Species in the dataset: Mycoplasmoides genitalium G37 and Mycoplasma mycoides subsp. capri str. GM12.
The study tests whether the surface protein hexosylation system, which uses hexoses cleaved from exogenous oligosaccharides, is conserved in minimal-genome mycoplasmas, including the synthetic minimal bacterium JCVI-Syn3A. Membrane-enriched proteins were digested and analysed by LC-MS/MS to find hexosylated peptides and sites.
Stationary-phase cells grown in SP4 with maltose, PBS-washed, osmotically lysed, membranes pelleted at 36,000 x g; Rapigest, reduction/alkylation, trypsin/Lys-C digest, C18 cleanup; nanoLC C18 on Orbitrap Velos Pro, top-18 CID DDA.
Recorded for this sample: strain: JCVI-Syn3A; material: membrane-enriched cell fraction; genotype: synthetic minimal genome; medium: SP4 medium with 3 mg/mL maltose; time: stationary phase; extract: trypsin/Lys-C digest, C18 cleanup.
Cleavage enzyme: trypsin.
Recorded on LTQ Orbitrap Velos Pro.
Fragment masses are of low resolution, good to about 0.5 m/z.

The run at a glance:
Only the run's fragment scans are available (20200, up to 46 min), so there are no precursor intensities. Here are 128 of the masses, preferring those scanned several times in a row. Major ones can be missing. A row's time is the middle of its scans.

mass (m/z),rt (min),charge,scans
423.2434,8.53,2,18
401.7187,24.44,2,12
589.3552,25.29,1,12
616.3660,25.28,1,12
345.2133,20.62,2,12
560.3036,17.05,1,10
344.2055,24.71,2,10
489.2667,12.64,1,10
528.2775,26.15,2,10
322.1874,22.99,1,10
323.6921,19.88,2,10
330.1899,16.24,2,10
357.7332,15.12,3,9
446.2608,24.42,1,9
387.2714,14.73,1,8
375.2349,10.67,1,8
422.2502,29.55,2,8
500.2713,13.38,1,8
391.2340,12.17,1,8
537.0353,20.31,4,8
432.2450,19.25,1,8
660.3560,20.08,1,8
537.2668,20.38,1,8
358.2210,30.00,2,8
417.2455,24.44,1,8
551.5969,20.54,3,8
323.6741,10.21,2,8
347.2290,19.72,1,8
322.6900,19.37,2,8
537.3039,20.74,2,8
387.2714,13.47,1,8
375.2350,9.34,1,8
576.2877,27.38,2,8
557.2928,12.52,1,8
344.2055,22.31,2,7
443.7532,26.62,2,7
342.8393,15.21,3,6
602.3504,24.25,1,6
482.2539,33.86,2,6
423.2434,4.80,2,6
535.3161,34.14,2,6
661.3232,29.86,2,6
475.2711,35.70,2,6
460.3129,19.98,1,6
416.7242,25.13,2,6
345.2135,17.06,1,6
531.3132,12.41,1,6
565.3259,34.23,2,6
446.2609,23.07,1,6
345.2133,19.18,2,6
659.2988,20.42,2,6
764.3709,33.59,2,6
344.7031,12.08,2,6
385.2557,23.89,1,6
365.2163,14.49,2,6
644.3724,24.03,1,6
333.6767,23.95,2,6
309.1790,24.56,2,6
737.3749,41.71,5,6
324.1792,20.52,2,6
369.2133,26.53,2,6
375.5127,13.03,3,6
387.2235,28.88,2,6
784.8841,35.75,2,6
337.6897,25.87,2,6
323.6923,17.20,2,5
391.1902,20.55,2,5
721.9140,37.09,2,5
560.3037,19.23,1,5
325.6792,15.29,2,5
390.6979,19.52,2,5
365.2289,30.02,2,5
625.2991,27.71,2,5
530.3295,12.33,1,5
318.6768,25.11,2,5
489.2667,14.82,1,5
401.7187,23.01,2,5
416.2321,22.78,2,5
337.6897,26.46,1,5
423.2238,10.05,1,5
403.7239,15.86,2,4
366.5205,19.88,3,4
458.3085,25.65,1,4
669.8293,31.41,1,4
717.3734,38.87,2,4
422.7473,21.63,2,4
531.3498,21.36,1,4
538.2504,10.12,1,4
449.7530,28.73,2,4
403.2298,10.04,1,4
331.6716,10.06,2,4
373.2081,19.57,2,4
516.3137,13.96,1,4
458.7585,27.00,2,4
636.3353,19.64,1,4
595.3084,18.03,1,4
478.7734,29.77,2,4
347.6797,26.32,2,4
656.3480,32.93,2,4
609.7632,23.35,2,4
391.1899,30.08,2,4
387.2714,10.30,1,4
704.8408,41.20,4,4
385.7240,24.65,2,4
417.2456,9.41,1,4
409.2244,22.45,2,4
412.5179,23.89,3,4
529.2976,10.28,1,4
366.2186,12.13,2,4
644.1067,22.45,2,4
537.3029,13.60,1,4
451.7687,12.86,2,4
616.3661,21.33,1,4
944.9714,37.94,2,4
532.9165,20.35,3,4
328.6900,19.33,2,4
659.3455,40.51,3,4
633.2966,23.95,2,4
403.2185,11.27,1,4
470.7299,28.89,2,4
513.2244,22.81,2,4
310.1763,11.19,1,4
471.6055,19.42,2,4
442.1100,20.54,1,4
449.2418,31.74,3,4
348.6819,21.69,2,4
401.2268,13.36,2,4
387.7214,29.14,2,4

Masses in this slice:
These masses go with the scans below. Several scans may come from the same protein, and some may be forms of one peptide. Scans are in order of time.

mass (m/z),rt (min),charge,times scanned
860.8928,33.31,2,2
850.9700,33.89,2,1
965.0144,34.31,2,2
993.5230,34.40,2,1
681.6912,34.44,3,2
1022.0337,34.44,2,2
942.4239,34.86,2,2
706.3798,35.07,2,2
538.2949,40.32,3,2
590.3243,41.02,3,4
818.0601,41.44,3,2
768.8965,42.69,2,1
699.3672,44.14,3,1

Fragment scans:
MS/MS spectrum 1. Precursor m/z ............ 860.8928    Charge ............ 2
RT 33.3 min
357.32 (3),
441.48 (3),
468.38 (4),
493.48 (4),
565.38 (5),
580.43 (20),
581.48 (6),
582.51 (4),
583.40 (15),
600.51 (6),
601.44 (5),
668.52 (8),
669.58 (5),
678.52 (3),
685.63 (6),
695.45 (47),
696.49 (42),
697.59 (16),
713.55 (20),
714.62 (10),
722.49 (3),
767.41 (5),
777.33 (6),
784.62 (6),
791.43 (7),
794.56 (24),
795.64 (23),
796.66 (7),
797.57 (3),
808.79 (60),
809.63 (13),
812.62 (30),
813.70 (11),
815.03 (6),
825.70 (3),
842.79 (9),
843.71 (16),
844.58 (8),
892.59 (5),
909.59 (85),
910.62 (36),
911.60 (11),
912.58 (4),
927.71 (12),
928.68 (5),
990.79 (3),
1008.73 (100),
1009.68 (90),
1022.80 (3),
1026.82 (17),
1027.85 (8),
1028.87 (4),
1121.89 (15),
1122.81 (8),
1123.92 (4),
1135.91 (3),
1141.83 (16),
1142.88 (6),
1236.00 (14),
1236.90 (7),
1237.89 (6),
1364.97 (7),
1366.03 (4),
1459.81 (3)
Peptide candidates:
  LGGEENIVDVDSC[Carbamidomethyl]ASR, 0.99
Source protein: Phosphotransferase system, EIIC family protein (TS59_0945, A0AAE2JTM0, Mycoplasma mycoides)
Labelled peaks: y9 at 1008.73, y8 at 909.59, y6 at 695.45, y8 13C at 910.62, b8 at 812.62, y7 at 794.56, y5 at 580.43, b7 at 713.55, b10 at 1026.82, b11 at 1141.83, b6-NH3 at 583.40, y10 at 1121.89, b9 at 927.71, b8 13C at 813.70, b7 13C at 714.62, y10 13C at 1122.81, b10 13C at 1027.85, y12 at 1364.97, a7 at 685.63, b11 13C at 1142.88, y5 13C at 581.48, a8 at 784.62, b6 at 600.51, y8-NH3 at 892.59, b9 13C at 928.68, y4 at 493.48, y12 13C at 1366.03, b5-H2O at 468.38, y9-H2O at 990.79, b14 at 1459.81, y6-NH3 at 678.52, b4 at 357.32

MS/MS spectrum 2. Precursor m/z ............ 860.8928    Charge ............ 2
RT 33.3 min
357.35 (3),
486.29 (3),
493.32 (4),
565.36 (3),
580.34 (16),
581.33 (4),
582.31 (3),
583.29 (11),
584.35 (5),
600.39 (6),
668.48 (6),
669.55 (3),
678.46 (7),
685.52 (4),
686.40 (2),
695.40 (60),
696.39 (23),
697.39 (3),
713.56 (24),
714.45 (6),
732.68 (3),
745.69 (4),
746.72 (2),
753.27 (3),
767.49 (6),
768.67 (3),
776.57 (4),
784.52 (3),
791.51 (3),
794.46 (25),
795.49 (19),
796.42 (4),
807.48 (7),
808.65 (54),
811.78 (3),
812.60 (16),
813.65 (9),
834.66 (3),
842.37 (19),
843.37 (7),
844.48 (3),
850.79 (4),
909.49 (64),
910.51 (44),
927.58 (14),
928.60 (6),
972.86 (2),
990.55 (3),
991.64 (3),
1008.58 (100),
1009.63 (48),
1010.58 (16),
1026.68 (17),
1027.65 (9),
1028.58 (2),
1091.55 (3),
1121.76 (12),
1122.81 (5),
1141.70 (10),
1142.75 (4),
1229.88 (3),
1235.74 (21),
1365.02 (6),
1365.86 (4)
The same precursor as scan 1 and at about the same time. Recurring here: scan 1's b11, y4, y5, y6, y7, y8, y9 and y10.
Peptide candidates:
  LGGEENIVDVDSC[Carbamidomethyl]ASR, 0.99
Source protein: Phosphotransferase system, EIIC family protein (TS59_0945, A0AAE2JTM0, Mycoplasma mycoides)
Labelled peaks: y9 at 1008.58, y8 at 909.49, y6 at 695.40, y9 13C at 1009.63, y8 13C at 910.51, y7 at 794.46, b7 at 713.56, y11 at 1235.74, b10 at 1026.68, b8 at 812.60, y5 at 580.34, b9 at 927.58, y10 at 1121.76, b6-NH3 at 583.29, b11 at 1141.70, b10 13C at 1027.65, b8 13C at 813.65, y6-NH3 at 678.46, b6 at 600.39, b7 13C at 714.45, b9 13C at 928.60, b6-NH3 13C at 584.35, y10 13C at 1122.81, a7 at 685.52, y5 13C at 581.33, y4 at 493.32, b11 13C at 1142.75, b4 at 357.35, y9-H2O at 990.55, a8 at 784.52, b5 at 486.29

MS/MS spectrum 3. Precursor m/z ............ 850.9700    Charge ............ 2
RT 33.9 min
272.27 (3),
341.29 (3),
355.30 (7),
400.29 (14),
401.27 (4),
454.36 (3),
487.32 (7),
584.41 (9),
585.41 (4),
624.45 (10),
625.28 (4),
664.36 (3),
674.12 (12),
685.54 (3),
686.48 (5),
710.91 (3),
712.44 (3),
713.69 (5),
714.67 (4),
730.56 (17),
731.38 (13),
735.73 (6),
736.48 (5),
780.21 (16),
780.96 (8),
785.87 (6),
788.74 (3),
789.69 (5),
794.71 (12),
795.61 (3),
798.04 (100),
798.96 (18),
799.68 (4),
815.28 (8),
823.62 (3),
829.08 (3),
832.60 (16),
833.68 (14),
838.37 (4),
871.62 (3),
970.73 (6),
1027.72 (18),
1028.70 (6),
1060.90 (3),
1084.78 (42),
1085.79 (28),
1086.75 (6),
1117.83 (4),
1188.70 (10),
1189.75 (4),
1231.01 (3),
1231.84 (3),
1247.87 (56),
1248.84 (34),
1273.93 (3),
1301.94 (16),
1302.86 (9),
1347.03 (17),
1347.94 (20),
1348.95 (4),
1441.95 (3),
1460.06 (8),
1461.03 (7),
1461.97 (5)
Peptide candidates:
  IQIVYGGEQEAIKPR, 0.99
Source protein: Phosphotransferase system, EIIC family protein (TS59_0945, A0AAE2JTM0, Mycoplasma mycoides)
Labelled peaks: y11 at 1247.87, y10 at 1084.78, y11 13C at 1248.84, y10 13C at 1085.79, y9 at 1027.72, y12 at 1347.03, y13++ at 730.56, a8 at 832.60, b12 at 1301.94, y3 at 400.29, y12++ at 674.12, y14++ at 794.71, b11 at 1188.70, y11++ at 624.45, b12 13C at 1302.86, y5 at 584.41, y13 at 1460.06, b3 at 355.30, y13 13C at 1461.03, y9 13C at 1028.70, y3 13C at 401.27, y5 13C at 585.41, b11 13C at 1189.75, b10 at 1117.83, y7-H2O at 823.62, b4 at 454.36, a12 at 1273.93, y2 at 272.27, y13-H2O at 1441.95

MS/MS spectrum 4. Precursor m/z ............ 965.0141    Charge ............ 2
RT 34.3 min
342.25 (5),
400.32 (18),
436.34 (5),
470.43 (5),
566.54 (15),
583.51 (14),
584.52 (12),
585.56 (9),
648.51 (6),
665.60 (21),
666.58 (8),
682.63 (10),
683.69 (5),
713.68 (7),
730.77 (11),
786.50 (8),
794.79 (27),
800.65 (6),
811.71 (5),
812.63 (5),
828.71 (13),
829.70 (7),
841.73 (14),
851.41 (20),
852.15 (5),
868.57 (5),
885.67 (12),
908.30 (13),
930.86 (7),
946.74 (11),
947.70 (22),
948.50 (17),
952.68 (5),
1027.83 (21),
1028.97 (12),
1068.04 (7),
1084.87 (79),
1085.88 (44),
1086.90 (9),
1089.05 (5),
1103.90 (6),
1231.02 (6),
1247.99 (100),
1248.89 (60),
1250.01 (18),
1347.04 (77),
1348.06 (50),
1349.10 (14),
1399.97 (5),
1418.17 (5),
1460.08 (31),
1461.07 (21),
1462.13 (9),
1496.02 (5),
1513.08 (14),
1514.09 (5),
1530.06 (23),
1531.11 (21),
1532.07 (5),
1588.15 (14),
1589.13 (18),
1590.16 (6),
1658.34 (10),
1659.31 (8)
Relative to scan 3, this peptide measures about 228.09 Da heavier. The peaks in common include scan 3's y9, y10, y11, y12, y13, y13++ and y14++. Moved by the same mass: scan 3's b3 to 583.51 (b5 here), b4 to 682.63 (b6 here), b12 to 1530.06 (b14 here).
Peptide candidates:
  NNIQIVYGGEQEAIKPR, 0.99
Source protein: Phosphotransferase system, EIIC family protein (TS59_0945, A0AAE2JTM0, Mycoplasma mycoides)
Labelled peaks: y11 at 1247.99, y10 at 1084.87, y12 at 1347.04, y11 13C at 1248.89, y12 13C at 1348.06, y10 13C at 1085.88, y13 at 1460.08, y14++ at 794.79, b14 at 1530.06, y9 at 1027.83, y13 13C at 1461.07, b14 13C at 1531.11, b6-NH3 at 665.60, y15++ at 851.41, b5-NH3 at 566.54, y7 at 841.73, y14 at 1588.15, b5 at 583.51, b14-NH3 at 1513.08, y16++ at 908.30, b7-NH3 at 828.71, y9 13C at 1028.97, b8-NH3 at 885.67, y13++ at 730.77, b6 at 682.63, b6-NH3 13C at 666.58, b7-NH3 13C at 829.70, y6 at 713.68, y11-NH3 at 1231.02, b4 at 470.43, b14-NH3 13C at 1514.09, b6 13C at 683.69, y8-H2O at 952.68, b13-NH3 at 1399.97

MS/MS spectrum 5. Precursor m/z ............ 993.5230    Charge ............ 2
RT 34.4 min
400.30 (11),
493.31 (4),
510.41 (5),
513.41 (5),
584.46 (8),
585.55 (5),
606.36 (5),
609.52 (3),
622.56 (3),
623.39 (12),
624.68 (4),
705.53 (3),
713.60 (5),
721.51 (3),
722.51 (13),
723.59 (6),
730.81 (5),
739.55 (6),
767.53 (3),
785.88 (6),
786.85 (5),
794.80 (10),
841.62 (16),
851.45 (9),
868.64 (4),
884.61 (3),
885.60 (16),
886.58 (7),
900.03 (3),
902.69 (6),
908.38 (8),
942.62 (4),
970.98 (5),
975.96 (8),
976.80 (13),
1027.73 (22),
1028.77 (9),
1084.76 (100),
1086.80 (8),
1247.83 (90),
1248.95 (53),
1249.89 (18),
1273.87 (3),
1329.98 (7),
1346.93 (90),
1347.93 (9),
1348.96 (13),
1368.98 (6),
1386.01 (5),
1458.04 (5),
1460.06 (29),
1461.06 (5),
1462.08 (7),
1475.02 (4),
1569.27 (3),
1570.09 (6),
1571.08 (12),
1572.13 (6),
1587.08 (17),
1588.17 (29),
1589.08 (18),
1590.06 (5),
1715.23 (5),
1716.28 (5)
Compared with scan 4, the neutral mass is about 57.02 Da heavier. Recurring here: scan 4's y11, y12, y13, y13++, y14, y14++, y15++ and y16++. Shifted by that mass: scan 4's b6 to 739.55 (b7 here), b14 to 1587.08 (b15 here).
Peptide candidates:
  GNNIQIVYGGEQEAIKPR, 0.99
Source protein: Phosphotransferase system, EIIC family protein (TS59_0945, A0AAE2JTM0, Mycoplasma mycoides)
Labelled peaks: y10 at 1084.76, y11 at 1247.83, y12 at 1346.93, y11 13C at 1248.95, y14 at 1588.17, y13 at 1460.06, y9 at 1027.73, y14 13C at 1589.08, b15 at 1587.08, y7 at 841.62, b8-NH3 at 885.60, b7-NH3 at 722.51, y14-NH3 at 1571.08, b6-NH3 at 623.39, y3 at 400.30, y14++ at 794.80, y9 13C at 1028.77, y15++ at 851.45, y12 13C at 1347.93, y5 at 584.46, y16++ at 908.38, y12-NH3 at 1329.98, b8-NH3 13C at 886.58, b7 at 739.55, b8 at 902.69, y14-NH3 13C at 1572.13, b7-NH3 13C at 723.59, b16 13C at 1716.28, y13++ at 730.81, b16 at 1715.23, b5-NH3 at 510.41, y6 at 713.60, y13 13C at 1461.06, y4 at 513.41, b9-NH3 at 942.62, y11++ at 624.68, b7-H2O at 721.51, b6-H2O at 622.56, b12 at 1273.87, b8-H2O at 884.61

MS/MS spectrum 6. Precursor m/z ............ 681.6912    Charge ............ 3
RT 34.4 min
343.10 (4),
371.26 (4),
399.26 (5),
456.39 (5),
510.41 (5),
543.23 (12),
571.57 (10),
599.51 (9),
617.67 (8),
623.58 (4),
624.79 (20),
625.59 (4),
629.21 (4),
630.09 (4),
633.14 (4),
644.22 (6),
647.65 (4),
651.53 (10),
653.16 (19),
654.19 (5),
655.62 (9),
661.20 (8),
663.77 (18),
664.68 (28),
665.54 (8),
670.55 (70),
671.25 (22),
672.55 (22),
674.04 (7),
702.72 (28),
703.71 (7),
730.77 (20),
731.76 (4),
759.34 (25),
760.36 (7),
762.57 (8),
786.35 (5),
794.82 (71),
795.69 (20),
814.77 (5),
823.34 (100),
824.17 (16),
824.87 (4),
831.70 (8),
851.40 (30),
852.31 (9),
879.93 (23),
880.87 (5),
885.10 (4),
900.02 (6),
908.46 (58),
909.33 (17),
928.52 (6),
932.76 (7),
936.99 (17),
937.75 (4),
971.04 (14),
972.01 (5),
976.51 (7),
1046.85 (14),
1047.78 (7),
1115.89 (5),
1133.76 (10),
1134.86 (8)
Peptide candidates:
  [Carbamidomethyl]-GNNIQIVYGGEQEAIKPR, 0.15
  GNNIQIVYGGE[Carbamidomethyl]QEAIKPR, 0.10
  GNNIQIVYGGEQE[Carbamidomethyl]AIKPR, 0.10
  anything else, 0.65
These differ only in where the modification sits.
Source protein: Phosphotransferase system, EIIC family protein (TS59_0945, A0AAE2JTM0, Mycoplasma mycoides), if the peptide is right
Labelled peaks, assuming the first: y14++ at 794.82, y16++ at 908.46, y15++ at 851.40, y13++ or b13++ at 730.77, y11++ at 624.79, y10++ at 543.23, y12++ at 674.04, b4 at 456.39, b3 at 343.10

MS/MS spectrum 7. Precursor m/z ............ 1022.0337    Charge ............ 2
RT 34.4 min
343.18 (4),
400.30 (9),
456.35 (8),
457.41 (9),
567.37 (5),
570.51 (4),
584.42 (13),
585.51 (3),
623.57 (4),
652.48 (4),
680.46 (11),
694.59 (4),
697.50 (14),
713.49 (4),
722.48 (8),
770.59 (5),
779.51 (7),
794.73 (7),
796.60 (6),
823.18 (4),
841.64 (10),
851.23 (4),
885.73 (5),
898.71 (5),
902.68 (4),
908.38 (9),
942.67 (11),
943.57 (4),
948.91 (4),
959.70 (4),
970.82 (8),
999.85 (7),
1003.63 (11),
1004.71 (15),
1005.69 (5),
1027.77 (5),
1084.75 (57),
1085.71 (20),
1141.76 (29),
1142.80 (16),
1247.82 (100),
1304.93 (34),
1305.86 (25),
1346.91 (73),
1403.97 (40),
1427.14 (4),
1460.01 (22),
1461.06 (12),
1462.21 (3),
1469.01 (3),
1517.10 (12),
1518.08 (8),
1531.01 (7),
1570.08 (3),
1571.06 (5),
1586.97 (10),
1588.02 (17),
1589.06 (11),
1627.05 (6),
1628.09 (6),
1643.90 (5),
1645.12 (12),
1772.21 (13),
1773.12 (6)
Compared with scan 5, the neutral mass is about 57.02 Da heavier. Shared peaks include that scan's y10, y11, y12, y13, y14, y14++, y15++ and y16++. Moved by the same mass: scan 5's b7 to 796.60, b8 to 959.70, b15 to 1643.90, b16 to 1772.21.
Peptide candidates:
  [Carbamidomethyl]-GNNIQIVYGGEQEAIKPR, 0.55
  anything else, 0.45
Source protein: Phosphotransferase system, EIIC family protein (TS59_0945, A0AAE2JTM0, Mycoplasma mycoides), if the peptide is right
Labelled peaks: y11 at 1247.82, y12 at 1346.91, y10 at 1084.75, y13 at 1460.01, y10 13C at 1085.71, y14 at 1588.02, b6 at 697.50, b16 at 1772.21, b5 at 584.42, y13 13C at 1461.06, b8-NH3 at 942.67, b6-NH3 at 680.46, y14 13C at 1589.06, y7 at 841.64, y3 at 400.30, y16++ at 908.38, y8 at 970.82, b4 at 456.35, b7-NH3 at 779.51, y14++ at 794.73, b14 at 1531.01, b7 at 796.60, b16 13C at 1773.12, b15-NH3 13C at 1628.09, b15-NH3 at 1627.05, y9 at 1027.77, y14-NH3 at 1571.06, b5-NH3 at 567.37, b15 at 1643.90, y6 at 713.49, y15++ at 851.23, b8 at 959.70, b3 at 343.18, b8-NH3 13C at 943.57, y14-H2O at 1570.08, b5 13C at 585.51

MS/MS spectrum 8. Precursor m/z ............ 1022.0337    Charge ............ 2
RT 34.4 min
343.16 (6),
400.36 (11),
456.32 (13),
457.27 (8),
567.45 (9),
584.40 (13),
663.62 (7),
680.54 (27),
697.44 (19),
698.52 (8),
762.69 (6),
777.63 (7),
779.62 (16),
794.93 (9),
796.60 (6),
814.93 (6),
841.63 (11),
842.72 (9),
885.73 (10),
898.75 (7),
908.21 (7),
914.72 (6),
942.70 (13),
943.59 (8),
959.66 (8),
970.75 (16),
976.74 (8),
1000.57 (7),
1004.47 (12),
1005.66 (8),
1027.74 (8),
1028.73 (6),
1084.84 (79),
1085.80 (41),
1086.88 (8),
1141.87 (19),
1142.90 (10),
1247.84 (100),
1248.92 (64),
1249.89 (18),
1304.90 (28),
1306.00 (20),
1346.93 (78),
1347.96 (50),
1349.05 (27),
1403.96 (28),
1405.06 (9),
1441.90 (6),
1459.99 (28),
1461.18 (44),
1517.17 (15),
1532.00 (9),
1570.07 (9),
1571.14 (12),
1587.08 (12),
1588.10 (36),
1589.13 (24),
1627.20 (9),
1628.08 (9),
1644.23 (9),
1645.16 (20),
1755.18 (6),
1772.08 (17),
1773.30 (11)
Against scan 5, this peptide measures about 57.02 Da heavier. Shared peaks include that scan's y7, y9, y10, y11, y12, y14, y14++ and y16++. Shifted by that mass: scan 5's b7 to 796.60, b8 to 959.66, b15 to 1644.23, b16 to 1772.08.
Peptide candidates:
  [Carbamidomethyl]-GNNIQIVYGGEQEAIKPR, 0.60
  anything else, 0.40
Source protein: Phosphotransferase system, EIIC family protein (TS59_0945, A0AAE2JTM0, Mycoplasma mycoides), if the peptide is right
Labelled peaks: y11 at 1247.84, y10 at 1084.84, y12 at 1346.93, y11 13C at 1248.92, y12 13C at 1347.96, y10 13C at 1085.80, y14 at 1588.10, y13 or b13 at 1459.99, b6-NH3 at 680.54, y14 13C at 1589.13, b6 at 697.44, b16 at 1772.08, y8 at 970.75, b7-NH3 at 779.62, b4 at 456.32, b5 at 584.40, b8-NH3 at 942.70, y7 at 841.63, y3 at 400.36, b5-NH3 at 567.45, y14++ at 794.93, y14-H2O at 1570.07, b15 at 1644.23, y9 at 1027.74, b8-NH3 13C at 943.59, b6 13C at 698.52, b8 at 959.66, y16++ at 908.21, y9 13C at 1028.73, b7 at 796.60, b3 at 343.16, b16-NH3 at 1755.18

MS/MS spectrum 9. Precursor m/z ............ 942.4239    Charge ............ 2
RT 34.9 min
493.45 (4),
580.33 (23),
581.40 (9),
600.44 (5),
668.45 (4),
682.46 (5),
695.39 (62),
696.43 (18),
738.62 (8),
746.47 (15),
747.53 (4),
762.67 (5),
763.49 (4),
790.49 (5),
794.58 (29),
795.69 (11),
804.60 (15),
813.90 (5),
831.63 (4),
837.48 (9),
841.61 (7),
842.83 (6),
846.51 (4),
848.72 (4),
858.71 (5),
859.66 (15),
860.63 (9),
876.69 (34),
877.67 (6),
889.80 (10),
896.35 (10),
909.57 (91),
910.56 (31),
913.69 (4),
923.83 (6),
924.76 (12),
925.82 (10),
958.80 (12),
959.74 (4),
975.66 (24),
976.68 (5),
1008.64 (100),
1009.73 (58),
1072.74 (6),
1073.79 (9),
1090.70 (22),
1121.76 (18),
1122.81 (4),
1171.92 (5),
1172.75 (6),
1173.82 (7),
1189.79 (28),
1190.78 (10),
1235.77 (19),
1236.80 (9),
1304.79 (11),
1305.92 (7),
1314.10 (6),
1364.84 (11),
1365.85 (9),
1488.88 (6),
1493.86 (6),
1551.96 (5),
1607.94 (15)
Compared with scan 1, the neutral mass is about 163.06 Da heavier. The peaks in common include scan 1's y4, y5, y6, y7, y8, y9, y10 and y12. Moved by the same mass: scan 1's b6 to 763.49 (b7 here), b7 to 876.69 (b8 here), b8 to 975.66 (b9 here), b9 to 1090.70 (b10 here), b10 to 1189.79 (b11 here).
Peptide candidates:
  YLGGEENIVDVDSC[Carbamidomethyl]ASR, 0.99
Source protein: Phosphotransferase system, EIIC family protein (TS59_0945, A0AAE2JTM0, Mycoplasma mycoides)
Labelled peaks: y9 at 1008.64, y8 at 909.57, y6 at 695.39, y9 13C at 1009.73, b8 at 876.69, y8 13C at 910.56, y7 at 794.58, b11 at 1189.79, b9 at 975.66, y5 at 580.33, b10 at 1090.70, y11 at 1235.77, y10 at 1121.76, y6 13C at 696.43, b7-NH3 at 746.47, b8-NH3 at 859.66, y15++ at 804.60, y15 at 1607.94, y12 at 1364.84, y7 13C at 795.69, b12 at 1304.79, b11 13C at 1190.78, y12 13C at 1365.85, b8-NH3 13C at 860.63, y5 13C at 581.40, y11 13C at 1236.80, b12 13C at 1305.92, b8 13C at 877.67, b11-NH3 at 1172.75, y13 at 1493.86, b10-H2O at 1072.74, b9 13C at 976.68, b14 at 1551.96, b8-H2O at 858.71, b7 at 763.49, y4 at 493.45, y10 13C at 1122.81

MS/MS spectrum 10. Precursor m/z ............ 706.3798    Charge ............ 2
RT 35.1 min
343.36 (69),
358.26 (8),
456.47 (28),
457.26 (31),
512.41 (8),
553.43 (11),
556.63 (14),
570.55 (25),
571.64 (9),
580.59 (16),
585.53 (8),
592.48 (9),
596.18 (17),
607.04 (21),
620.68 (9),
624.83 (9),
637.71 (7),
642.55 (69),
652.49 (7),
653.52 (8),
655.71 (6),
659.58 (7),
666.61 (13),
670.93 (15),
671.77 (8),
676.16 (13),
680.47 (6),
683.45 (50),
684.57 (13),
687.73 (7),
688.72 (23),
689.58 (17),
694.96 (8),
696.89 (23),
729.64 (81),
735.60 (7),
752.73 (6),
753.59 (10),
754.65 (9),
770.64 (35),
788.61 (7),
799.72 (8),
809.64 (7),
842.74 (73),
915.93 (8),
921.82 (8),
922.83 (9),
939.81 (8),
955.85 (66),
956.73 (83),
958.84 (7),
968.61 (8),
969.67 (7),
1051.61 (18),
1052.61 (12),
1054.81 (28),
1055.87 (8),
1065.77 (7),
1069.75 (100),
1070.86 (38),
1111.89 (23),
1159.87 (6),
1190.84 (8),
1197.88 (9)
Peptide candidates:
  QVLDNSALHSSIK, 0.40
  anything else, 0.60
Source protein: Variable prolipoprotein (TS59_0135, A0AAE2EHK6, Mycoplasma mycoides), if the peptide is right
Labelled peaks: y9 at 956.73, y8 at 842.74, y12++ at 642.55, b4 at 456.47, y10-NH3 at 1054.81, b5 at 570.55, y6-H2O at 666.61, b5-NH3 or y5-H2O at 553.43, y10-NH3 13C at 1055.87, b10 at 1065.77

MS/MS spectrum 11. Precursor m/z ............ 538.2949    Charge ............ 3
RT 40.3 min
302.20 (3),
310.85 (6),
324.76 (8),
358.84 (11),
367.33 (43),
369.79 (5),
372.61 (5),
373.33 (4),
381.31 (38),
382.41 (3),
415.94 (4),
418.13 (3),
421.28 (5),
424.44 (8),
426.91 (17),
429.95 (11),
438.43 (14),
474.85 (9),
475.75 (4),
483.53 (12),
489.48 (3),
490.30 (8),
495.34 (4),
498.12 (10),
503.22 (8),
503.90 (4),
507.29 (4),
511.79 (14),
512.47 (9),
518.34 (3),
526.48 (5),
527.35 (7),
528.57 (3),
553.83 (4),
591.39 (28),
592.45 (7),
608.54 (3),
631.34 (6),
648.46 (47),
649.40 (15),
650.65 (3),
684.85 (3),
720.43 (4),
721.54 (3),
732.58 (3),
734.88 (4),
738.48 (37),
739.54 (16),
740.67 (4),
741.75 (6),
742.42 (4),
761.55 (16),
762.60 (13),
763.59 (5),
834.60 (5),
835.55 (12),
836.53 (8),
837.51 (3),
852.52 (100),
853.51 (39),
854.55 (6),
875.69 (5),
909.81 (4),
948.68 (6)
Peptide candidates:
  IGHLNILNFTDVEK, 0.99
Source protein: Phosphotransferase system, EIIC family protein (TS59_0945, A0AAE2JTM0, Mycoplasma mycoides)
Labelled peaks: y7 at 852.52, b6 at 648.46, y7 13C at 853.51, b7++ at 381.31, y6 at 738.48, y5 at 591.39, y7++ at 426.91, y6 13C at 739.54, b7 at 761.55, b6 13C at 649.40, b8++ at 438.43, b9++ at 511.79, y8++ at 483.53, b6++ at 324.76, y4 at 490.30, y5 13C at 592.45, b8 at 875.69, b4 at 421.28, y6-H2O at 720.43, b5-NH3 at 518.34

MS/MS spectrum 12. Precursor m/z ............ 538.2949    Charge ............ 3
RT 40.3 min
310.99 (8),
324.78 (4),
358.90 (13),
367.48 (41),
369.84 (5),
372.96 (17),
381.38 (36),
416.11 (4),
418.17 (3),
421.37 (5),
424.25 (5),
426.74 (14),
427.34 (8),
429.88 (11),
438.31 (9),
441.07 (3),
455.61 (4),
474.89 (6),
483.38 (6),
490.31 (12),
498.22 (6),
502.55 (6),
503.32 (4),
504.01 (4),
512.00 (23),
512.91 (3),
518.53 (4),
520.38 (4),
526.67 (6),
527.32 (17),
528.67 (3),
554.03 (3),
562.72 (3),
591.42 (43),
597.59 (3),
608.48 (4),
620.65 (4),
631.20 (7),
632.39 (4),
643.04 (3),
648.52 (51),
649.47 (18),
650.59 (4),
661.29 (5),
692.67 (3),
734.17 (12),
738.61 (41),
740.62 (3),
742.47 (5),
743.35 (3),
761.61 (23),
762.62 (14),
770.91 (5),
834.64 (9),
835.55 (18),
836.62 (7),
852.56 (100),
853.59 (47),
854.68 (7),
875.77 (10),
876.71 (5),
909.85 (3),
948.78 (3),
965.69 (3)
Same precursor as scan 11 and at about the same time. Shared peaks include that scan's b8++, b9++, y4, y5, y6, y7, y7++ and y8++.
Peptide candidates:
  IGHLNILNFTDVEK, 0.99
Source protein: Phosphotransferase system, EIIC family protein (TS59_0945, A0AAE2JTM0, Mycoplasma mycoides)
Labelled peaks: y7 at 852.56, b6 at 648.52, y7 13C at 853.59, y5 at 591.42, y6 at 738.61, b7++ at 381.38, b9++ at 512.00, b7 at 761.61, y7-NH3 at 835.55, b6 13C at 649.47, b7 13C at 762.62, y7++ at 426.74, y4 at 490.31, b13++ at 734.17, b8 at 875.77, b8++ at 438.31, y7-NH3 13C at 836.62, y8++ at 483.38, b4 at 421.37, b8 13C at 876.71, y8 at 965.69

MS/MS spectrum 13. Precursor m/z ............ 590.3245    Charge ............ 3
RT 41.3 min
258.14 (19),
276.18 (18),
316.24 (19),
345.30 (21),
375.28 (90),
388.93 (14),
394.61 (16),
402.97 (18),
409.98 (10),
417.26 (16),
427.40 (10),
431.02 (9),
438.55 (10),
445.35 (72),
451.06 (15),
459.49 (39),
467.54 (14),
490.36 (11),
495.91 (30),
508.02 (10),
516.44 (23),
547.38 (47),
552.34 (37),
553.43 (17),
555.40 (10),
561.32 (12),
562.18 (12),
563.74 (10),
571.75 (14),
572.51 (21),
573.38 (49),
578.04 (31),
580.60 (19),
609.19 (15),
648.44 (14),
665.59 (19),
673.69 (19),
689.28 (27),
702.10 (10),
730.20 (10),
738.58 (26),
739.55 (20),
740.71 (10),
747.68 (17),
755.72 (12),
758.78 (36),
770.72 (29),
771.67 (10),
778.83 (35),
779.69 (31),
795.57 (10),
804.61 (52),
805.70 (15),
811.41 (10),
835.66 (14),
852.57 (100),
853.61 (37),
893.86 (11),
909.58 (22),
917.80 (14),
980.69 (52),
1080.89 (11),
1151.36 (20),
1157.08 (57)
Against scan 11, this peptide measures about 156.09 Da heavier. Recurring here: scan 11's y4, y6 and y7. Shifted by that mass, divided by the ion's charge: scan 11's b6 to 804.61 (b7 here), b6++ to 402.97 (b7++ here), b7 to 917.80 (b8 here), b7++ to 459.49 (b8++ here), b8++ to 516.44 (b9++ here).
Peptide candidates:
  VIGH[Carbamidomethyl]LNILNFTDVEK, 0.55
  [Carbamidomethyl]-VIGHLNILNFTDVEK, 0.15
  anything else, 0.30
These differ only in where the modification sits.
Source protein: Phosphotransferase system, EIIC family protein (TS59_0945, A0AAE2JTM0, Mycoplasma mycoides), if the peptide is right
Labelled peaks, assuming the first: y7 at 852.57, y3 at 375.28, b7 at 804.61, b8++ at 459.49, y7 13C at 853.61, y13++ at 778.83, y6 at 738.58, b9++ at 516.44, y2 at 276.18, b7++ at 402.97, b13++ at 747.68, b7 13C at 805.70, b8 at 917.80, y14++ at 835.66, y4 at 490.36

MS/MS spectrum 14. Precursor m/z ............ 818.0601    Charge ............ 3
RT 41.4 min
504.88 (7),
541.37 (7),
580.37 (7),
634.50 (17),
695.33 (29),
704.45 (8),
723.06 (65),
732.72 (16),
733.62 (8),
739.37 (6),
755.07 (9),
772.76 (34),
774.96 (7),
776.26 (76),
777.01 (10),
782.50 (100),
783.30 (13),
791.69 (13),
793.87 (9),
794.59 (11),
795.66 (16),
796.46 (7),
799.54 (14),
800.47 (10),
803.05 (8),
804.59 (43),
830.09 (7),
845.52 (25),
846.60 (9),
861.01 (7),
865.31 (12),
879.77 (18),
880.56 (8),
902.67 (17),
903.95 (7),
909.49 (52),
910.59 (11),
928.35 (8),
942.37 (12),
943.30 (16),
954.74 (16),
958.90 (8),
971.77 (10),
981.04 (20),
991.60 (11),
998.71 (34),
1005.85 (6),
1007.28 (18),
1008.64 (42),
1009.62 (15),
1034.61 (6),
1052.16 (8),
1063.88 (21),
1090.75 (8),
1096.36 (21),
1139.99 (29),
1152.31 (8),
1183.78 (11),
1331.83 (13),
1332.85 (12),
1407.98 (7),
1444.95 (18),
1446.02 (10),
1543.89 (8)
Against scan 9, this peptide measures about 568.33 Da heavier. Recurring here: scan 9's y5, y6, y7, y8, y9 and y15++. Moved by the same mass: that scan's b7 to 1331.83 (b13 here), b8 to 1444.95 (b14 here), b9 to 1543.89 (b15 here).
Peptide candidates:
  AAAIIEYLGGEENIVDVDSC[Carbamidomethyl]ASR, 0.99
Source protein: Phosphotransferase system, EIIC family protein (TS59_0945, A0AAE2JTM0, Mycoplasma mycoides)
Labelled peaks: y14++ at 776.26, b14++ at 723.06, y8 at 909.49, y15++ at 804.59, y9 at 1008.64, b15++ at 772.76, b22++ at 1139.99, y6 at 695.33, b8 at 845.52, b21++ at 1096.36, y19++ at 1063.88, b17++ at 879.77, b14 at 1444.95, y18++ at 1007.28, b9 at 902.67, b7 at 732.72, y15-H2O++ at 795.66, y9 13C at 1009.62, b13 at 1331.83, b13 13C at 1332.85, y8 13C at 910.59, y7 at 794.59, y9-NH3 at 991.60, b19-H2O++ at 971.77, b14 13C at 1446.02, b8 13C at 846.60, b7 13C at 733.62, b18-H2O++ at 928.35, b15 at 1543.89, b16++ at 830.09, y16++ at 861.01, y9++ at 504.88, y5 at 580.37

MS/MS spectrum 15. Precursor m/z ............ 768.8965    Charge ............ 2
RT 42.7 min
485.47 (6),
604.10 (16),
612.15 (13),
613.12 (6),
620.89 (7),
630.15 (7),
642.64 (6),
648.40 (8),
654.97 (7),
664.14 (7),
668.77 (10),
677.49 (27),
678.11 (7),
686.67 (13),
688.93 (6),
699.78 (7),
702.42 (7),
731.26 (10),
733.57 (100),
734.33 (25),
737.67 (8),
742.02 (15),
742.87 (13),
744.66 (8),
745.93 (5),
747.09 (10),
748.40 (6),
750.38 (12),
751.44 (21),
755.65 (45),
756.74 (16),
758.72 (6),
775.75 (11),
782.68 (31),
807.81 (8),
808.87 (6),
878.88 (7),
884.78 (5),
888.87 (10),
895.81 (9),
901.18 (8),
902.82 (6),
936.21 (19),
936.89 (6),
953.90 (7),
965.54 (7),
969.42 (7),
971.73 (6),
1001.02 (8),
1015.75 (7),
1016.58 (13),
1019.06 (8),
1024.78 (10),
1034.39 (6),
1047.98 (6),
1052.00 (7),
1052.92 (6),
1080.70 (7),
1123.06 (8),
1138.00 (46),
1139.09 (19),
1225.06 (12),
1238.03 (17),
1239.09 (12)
Peptide candidates:
  FHQTQLPTAISFF, 0.95
Source protein: Phosphotransferase system, EIIC family protein (TS59_0945, A0AAE2JTM0, Mycoplasma mycoides)
Labelled peaks: b10 at 1138.00, b6 at 755.65, y7 at 782.68, b10 13C at 1139.09, b6 13C at 756.74, b12++ or y12-H2O++ at 686.67, b9 at 1024.78, y8 at 895.81, b6-H2O at 737.67, b5 at 642.64

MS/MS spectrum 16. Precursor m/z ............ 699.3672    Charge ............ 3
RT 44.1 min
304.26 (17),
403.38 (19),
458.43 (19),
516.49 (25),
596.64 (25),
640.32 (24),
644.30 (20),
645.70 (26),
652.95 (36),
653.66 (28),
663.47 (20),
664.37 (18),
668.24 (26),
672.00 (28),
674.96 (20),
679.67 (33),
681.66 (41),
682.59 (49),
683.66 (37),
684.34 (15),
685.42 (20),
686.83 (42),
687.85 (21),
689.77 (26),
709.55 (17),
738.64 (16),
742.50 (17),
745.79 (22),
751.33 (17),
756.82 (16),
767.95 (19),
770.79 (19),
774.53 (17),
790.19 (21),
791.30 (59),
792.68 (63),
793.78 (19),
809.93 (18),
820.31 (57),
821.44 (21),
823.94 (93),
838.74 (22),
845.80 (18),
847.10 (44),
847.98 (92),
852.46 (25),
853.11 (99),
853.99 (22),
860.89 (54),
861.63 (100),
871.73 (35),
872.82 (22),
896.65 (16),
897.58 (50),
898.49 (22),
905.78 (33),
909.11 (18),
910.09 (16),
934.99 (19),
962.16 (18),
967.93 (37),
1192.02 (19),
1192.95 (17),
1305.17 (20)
Peptide candidates:
  VSGTLPYGTDSLIFEIVER, 0.90
Source protein: Phosphotransferase system, EIIC family protein (TS59_0945, A0AAE2JTM0, Mycoplasma mycoides)
Labelled peaks: y6 at 792.68, b15++ at 791.30, y14++ at 820.31, b13++ at 652.95, y7 at 905.78, y5 at 645.70, b12++ at 596.64, y4 at 516.49, b16-H2O++ at 838.74, b5 at 458.43, y6 13C at 793.78, y3 at 403.38, y2 at 304.26, y6-H2O at 774.53

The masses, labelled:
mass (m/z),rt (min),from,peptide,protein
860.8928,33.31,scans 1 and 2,LGGEENIVDVDSC[Carbamidomethyl]ASR,"Phosphotransferase system, EIIC family protein (A0AAE2JTM0)"
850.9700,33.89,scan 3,IQIVYGGEQEAIKPR,"Phosphotransferase system, EIIC family protein (A0AAE2JTM0)"
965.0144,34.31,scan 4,NNIQIVYGGEQEAIKPR,"Phosphotransferase system, EIIC family protein (A0AAE2JTM0)"
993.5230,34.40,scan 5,GNNIQIVYGGEQEAIKPR,"Phosphotransferase system, EIIC family protein (A0AAE2JTM0)"
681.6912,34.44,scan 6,[Carbamidomethyl]-GNNIQIVYGGEQEAIKPR (only a guess),"Phosphotransferase system, EIIC family protein (A0AAE2JTM0), if the peptide is right"
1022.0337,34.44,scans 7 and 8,[Carbamidomethyl]-GNNIQIVYGGEQEAIKPR (uncertain),"Phosphotransferase system, EIIC family protein (A0AAE2JTM0), if the peptide is right"
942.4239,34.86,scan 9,YLGGEENIVDVDSC[Carbamidomethyl]ASR,"Phosphotransferase system, EIIC family protein (A0AAE2JTM0)"
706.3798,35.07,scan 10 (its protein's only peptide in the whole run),QVLDNSALHSSIK (only a guess),"Variable prolipoprotein (A0AAE2EHK6), if the peptide is right (rests on one peptide)"
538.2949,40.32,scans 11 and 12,IGHLNILNFTDVEK,"Phosphotransferase system, EIIC family protein (A0AAE2JTM0)"
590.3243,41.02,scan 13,VIGH[Carbamidomethyl]LNILNFTDVEK (uncertain),"Phosphotransferase system, EIIC family protein (A0AAE2JTM0), if the peptide is right"
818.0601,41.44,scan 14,AAAIIEYLGGEENIVDVDSC[Carbamidomethyl]ASR,"Phosphotransferase system, EIIC family protein (A0AAE2JTM0)"
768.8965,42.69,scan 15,FHQTQLPTAISFF,"Phosphotransferase system, EIIC family protein (A0AAE2JTM0)"
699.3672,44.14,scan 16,VSGTLPYGTDSLIFEIVER,"Phosphotransferase system, EIIC family protein (A0AAE2JTM0)"

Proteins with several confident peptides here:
- Scans 1, 2, 3, 4, 5, 9, 11, 12, 14, 15 and 16: 9 peptides of Phosphotransferase system, EIIC family protein (TS59_0945, A0AAE2JTM0, Mycoplasma mycoides). These scans cover residues 171-183, 221-239, 323-336, 532-554 and 583-600 of its 676 residues. Scans 6, 7, 8 and 13 may belong here too.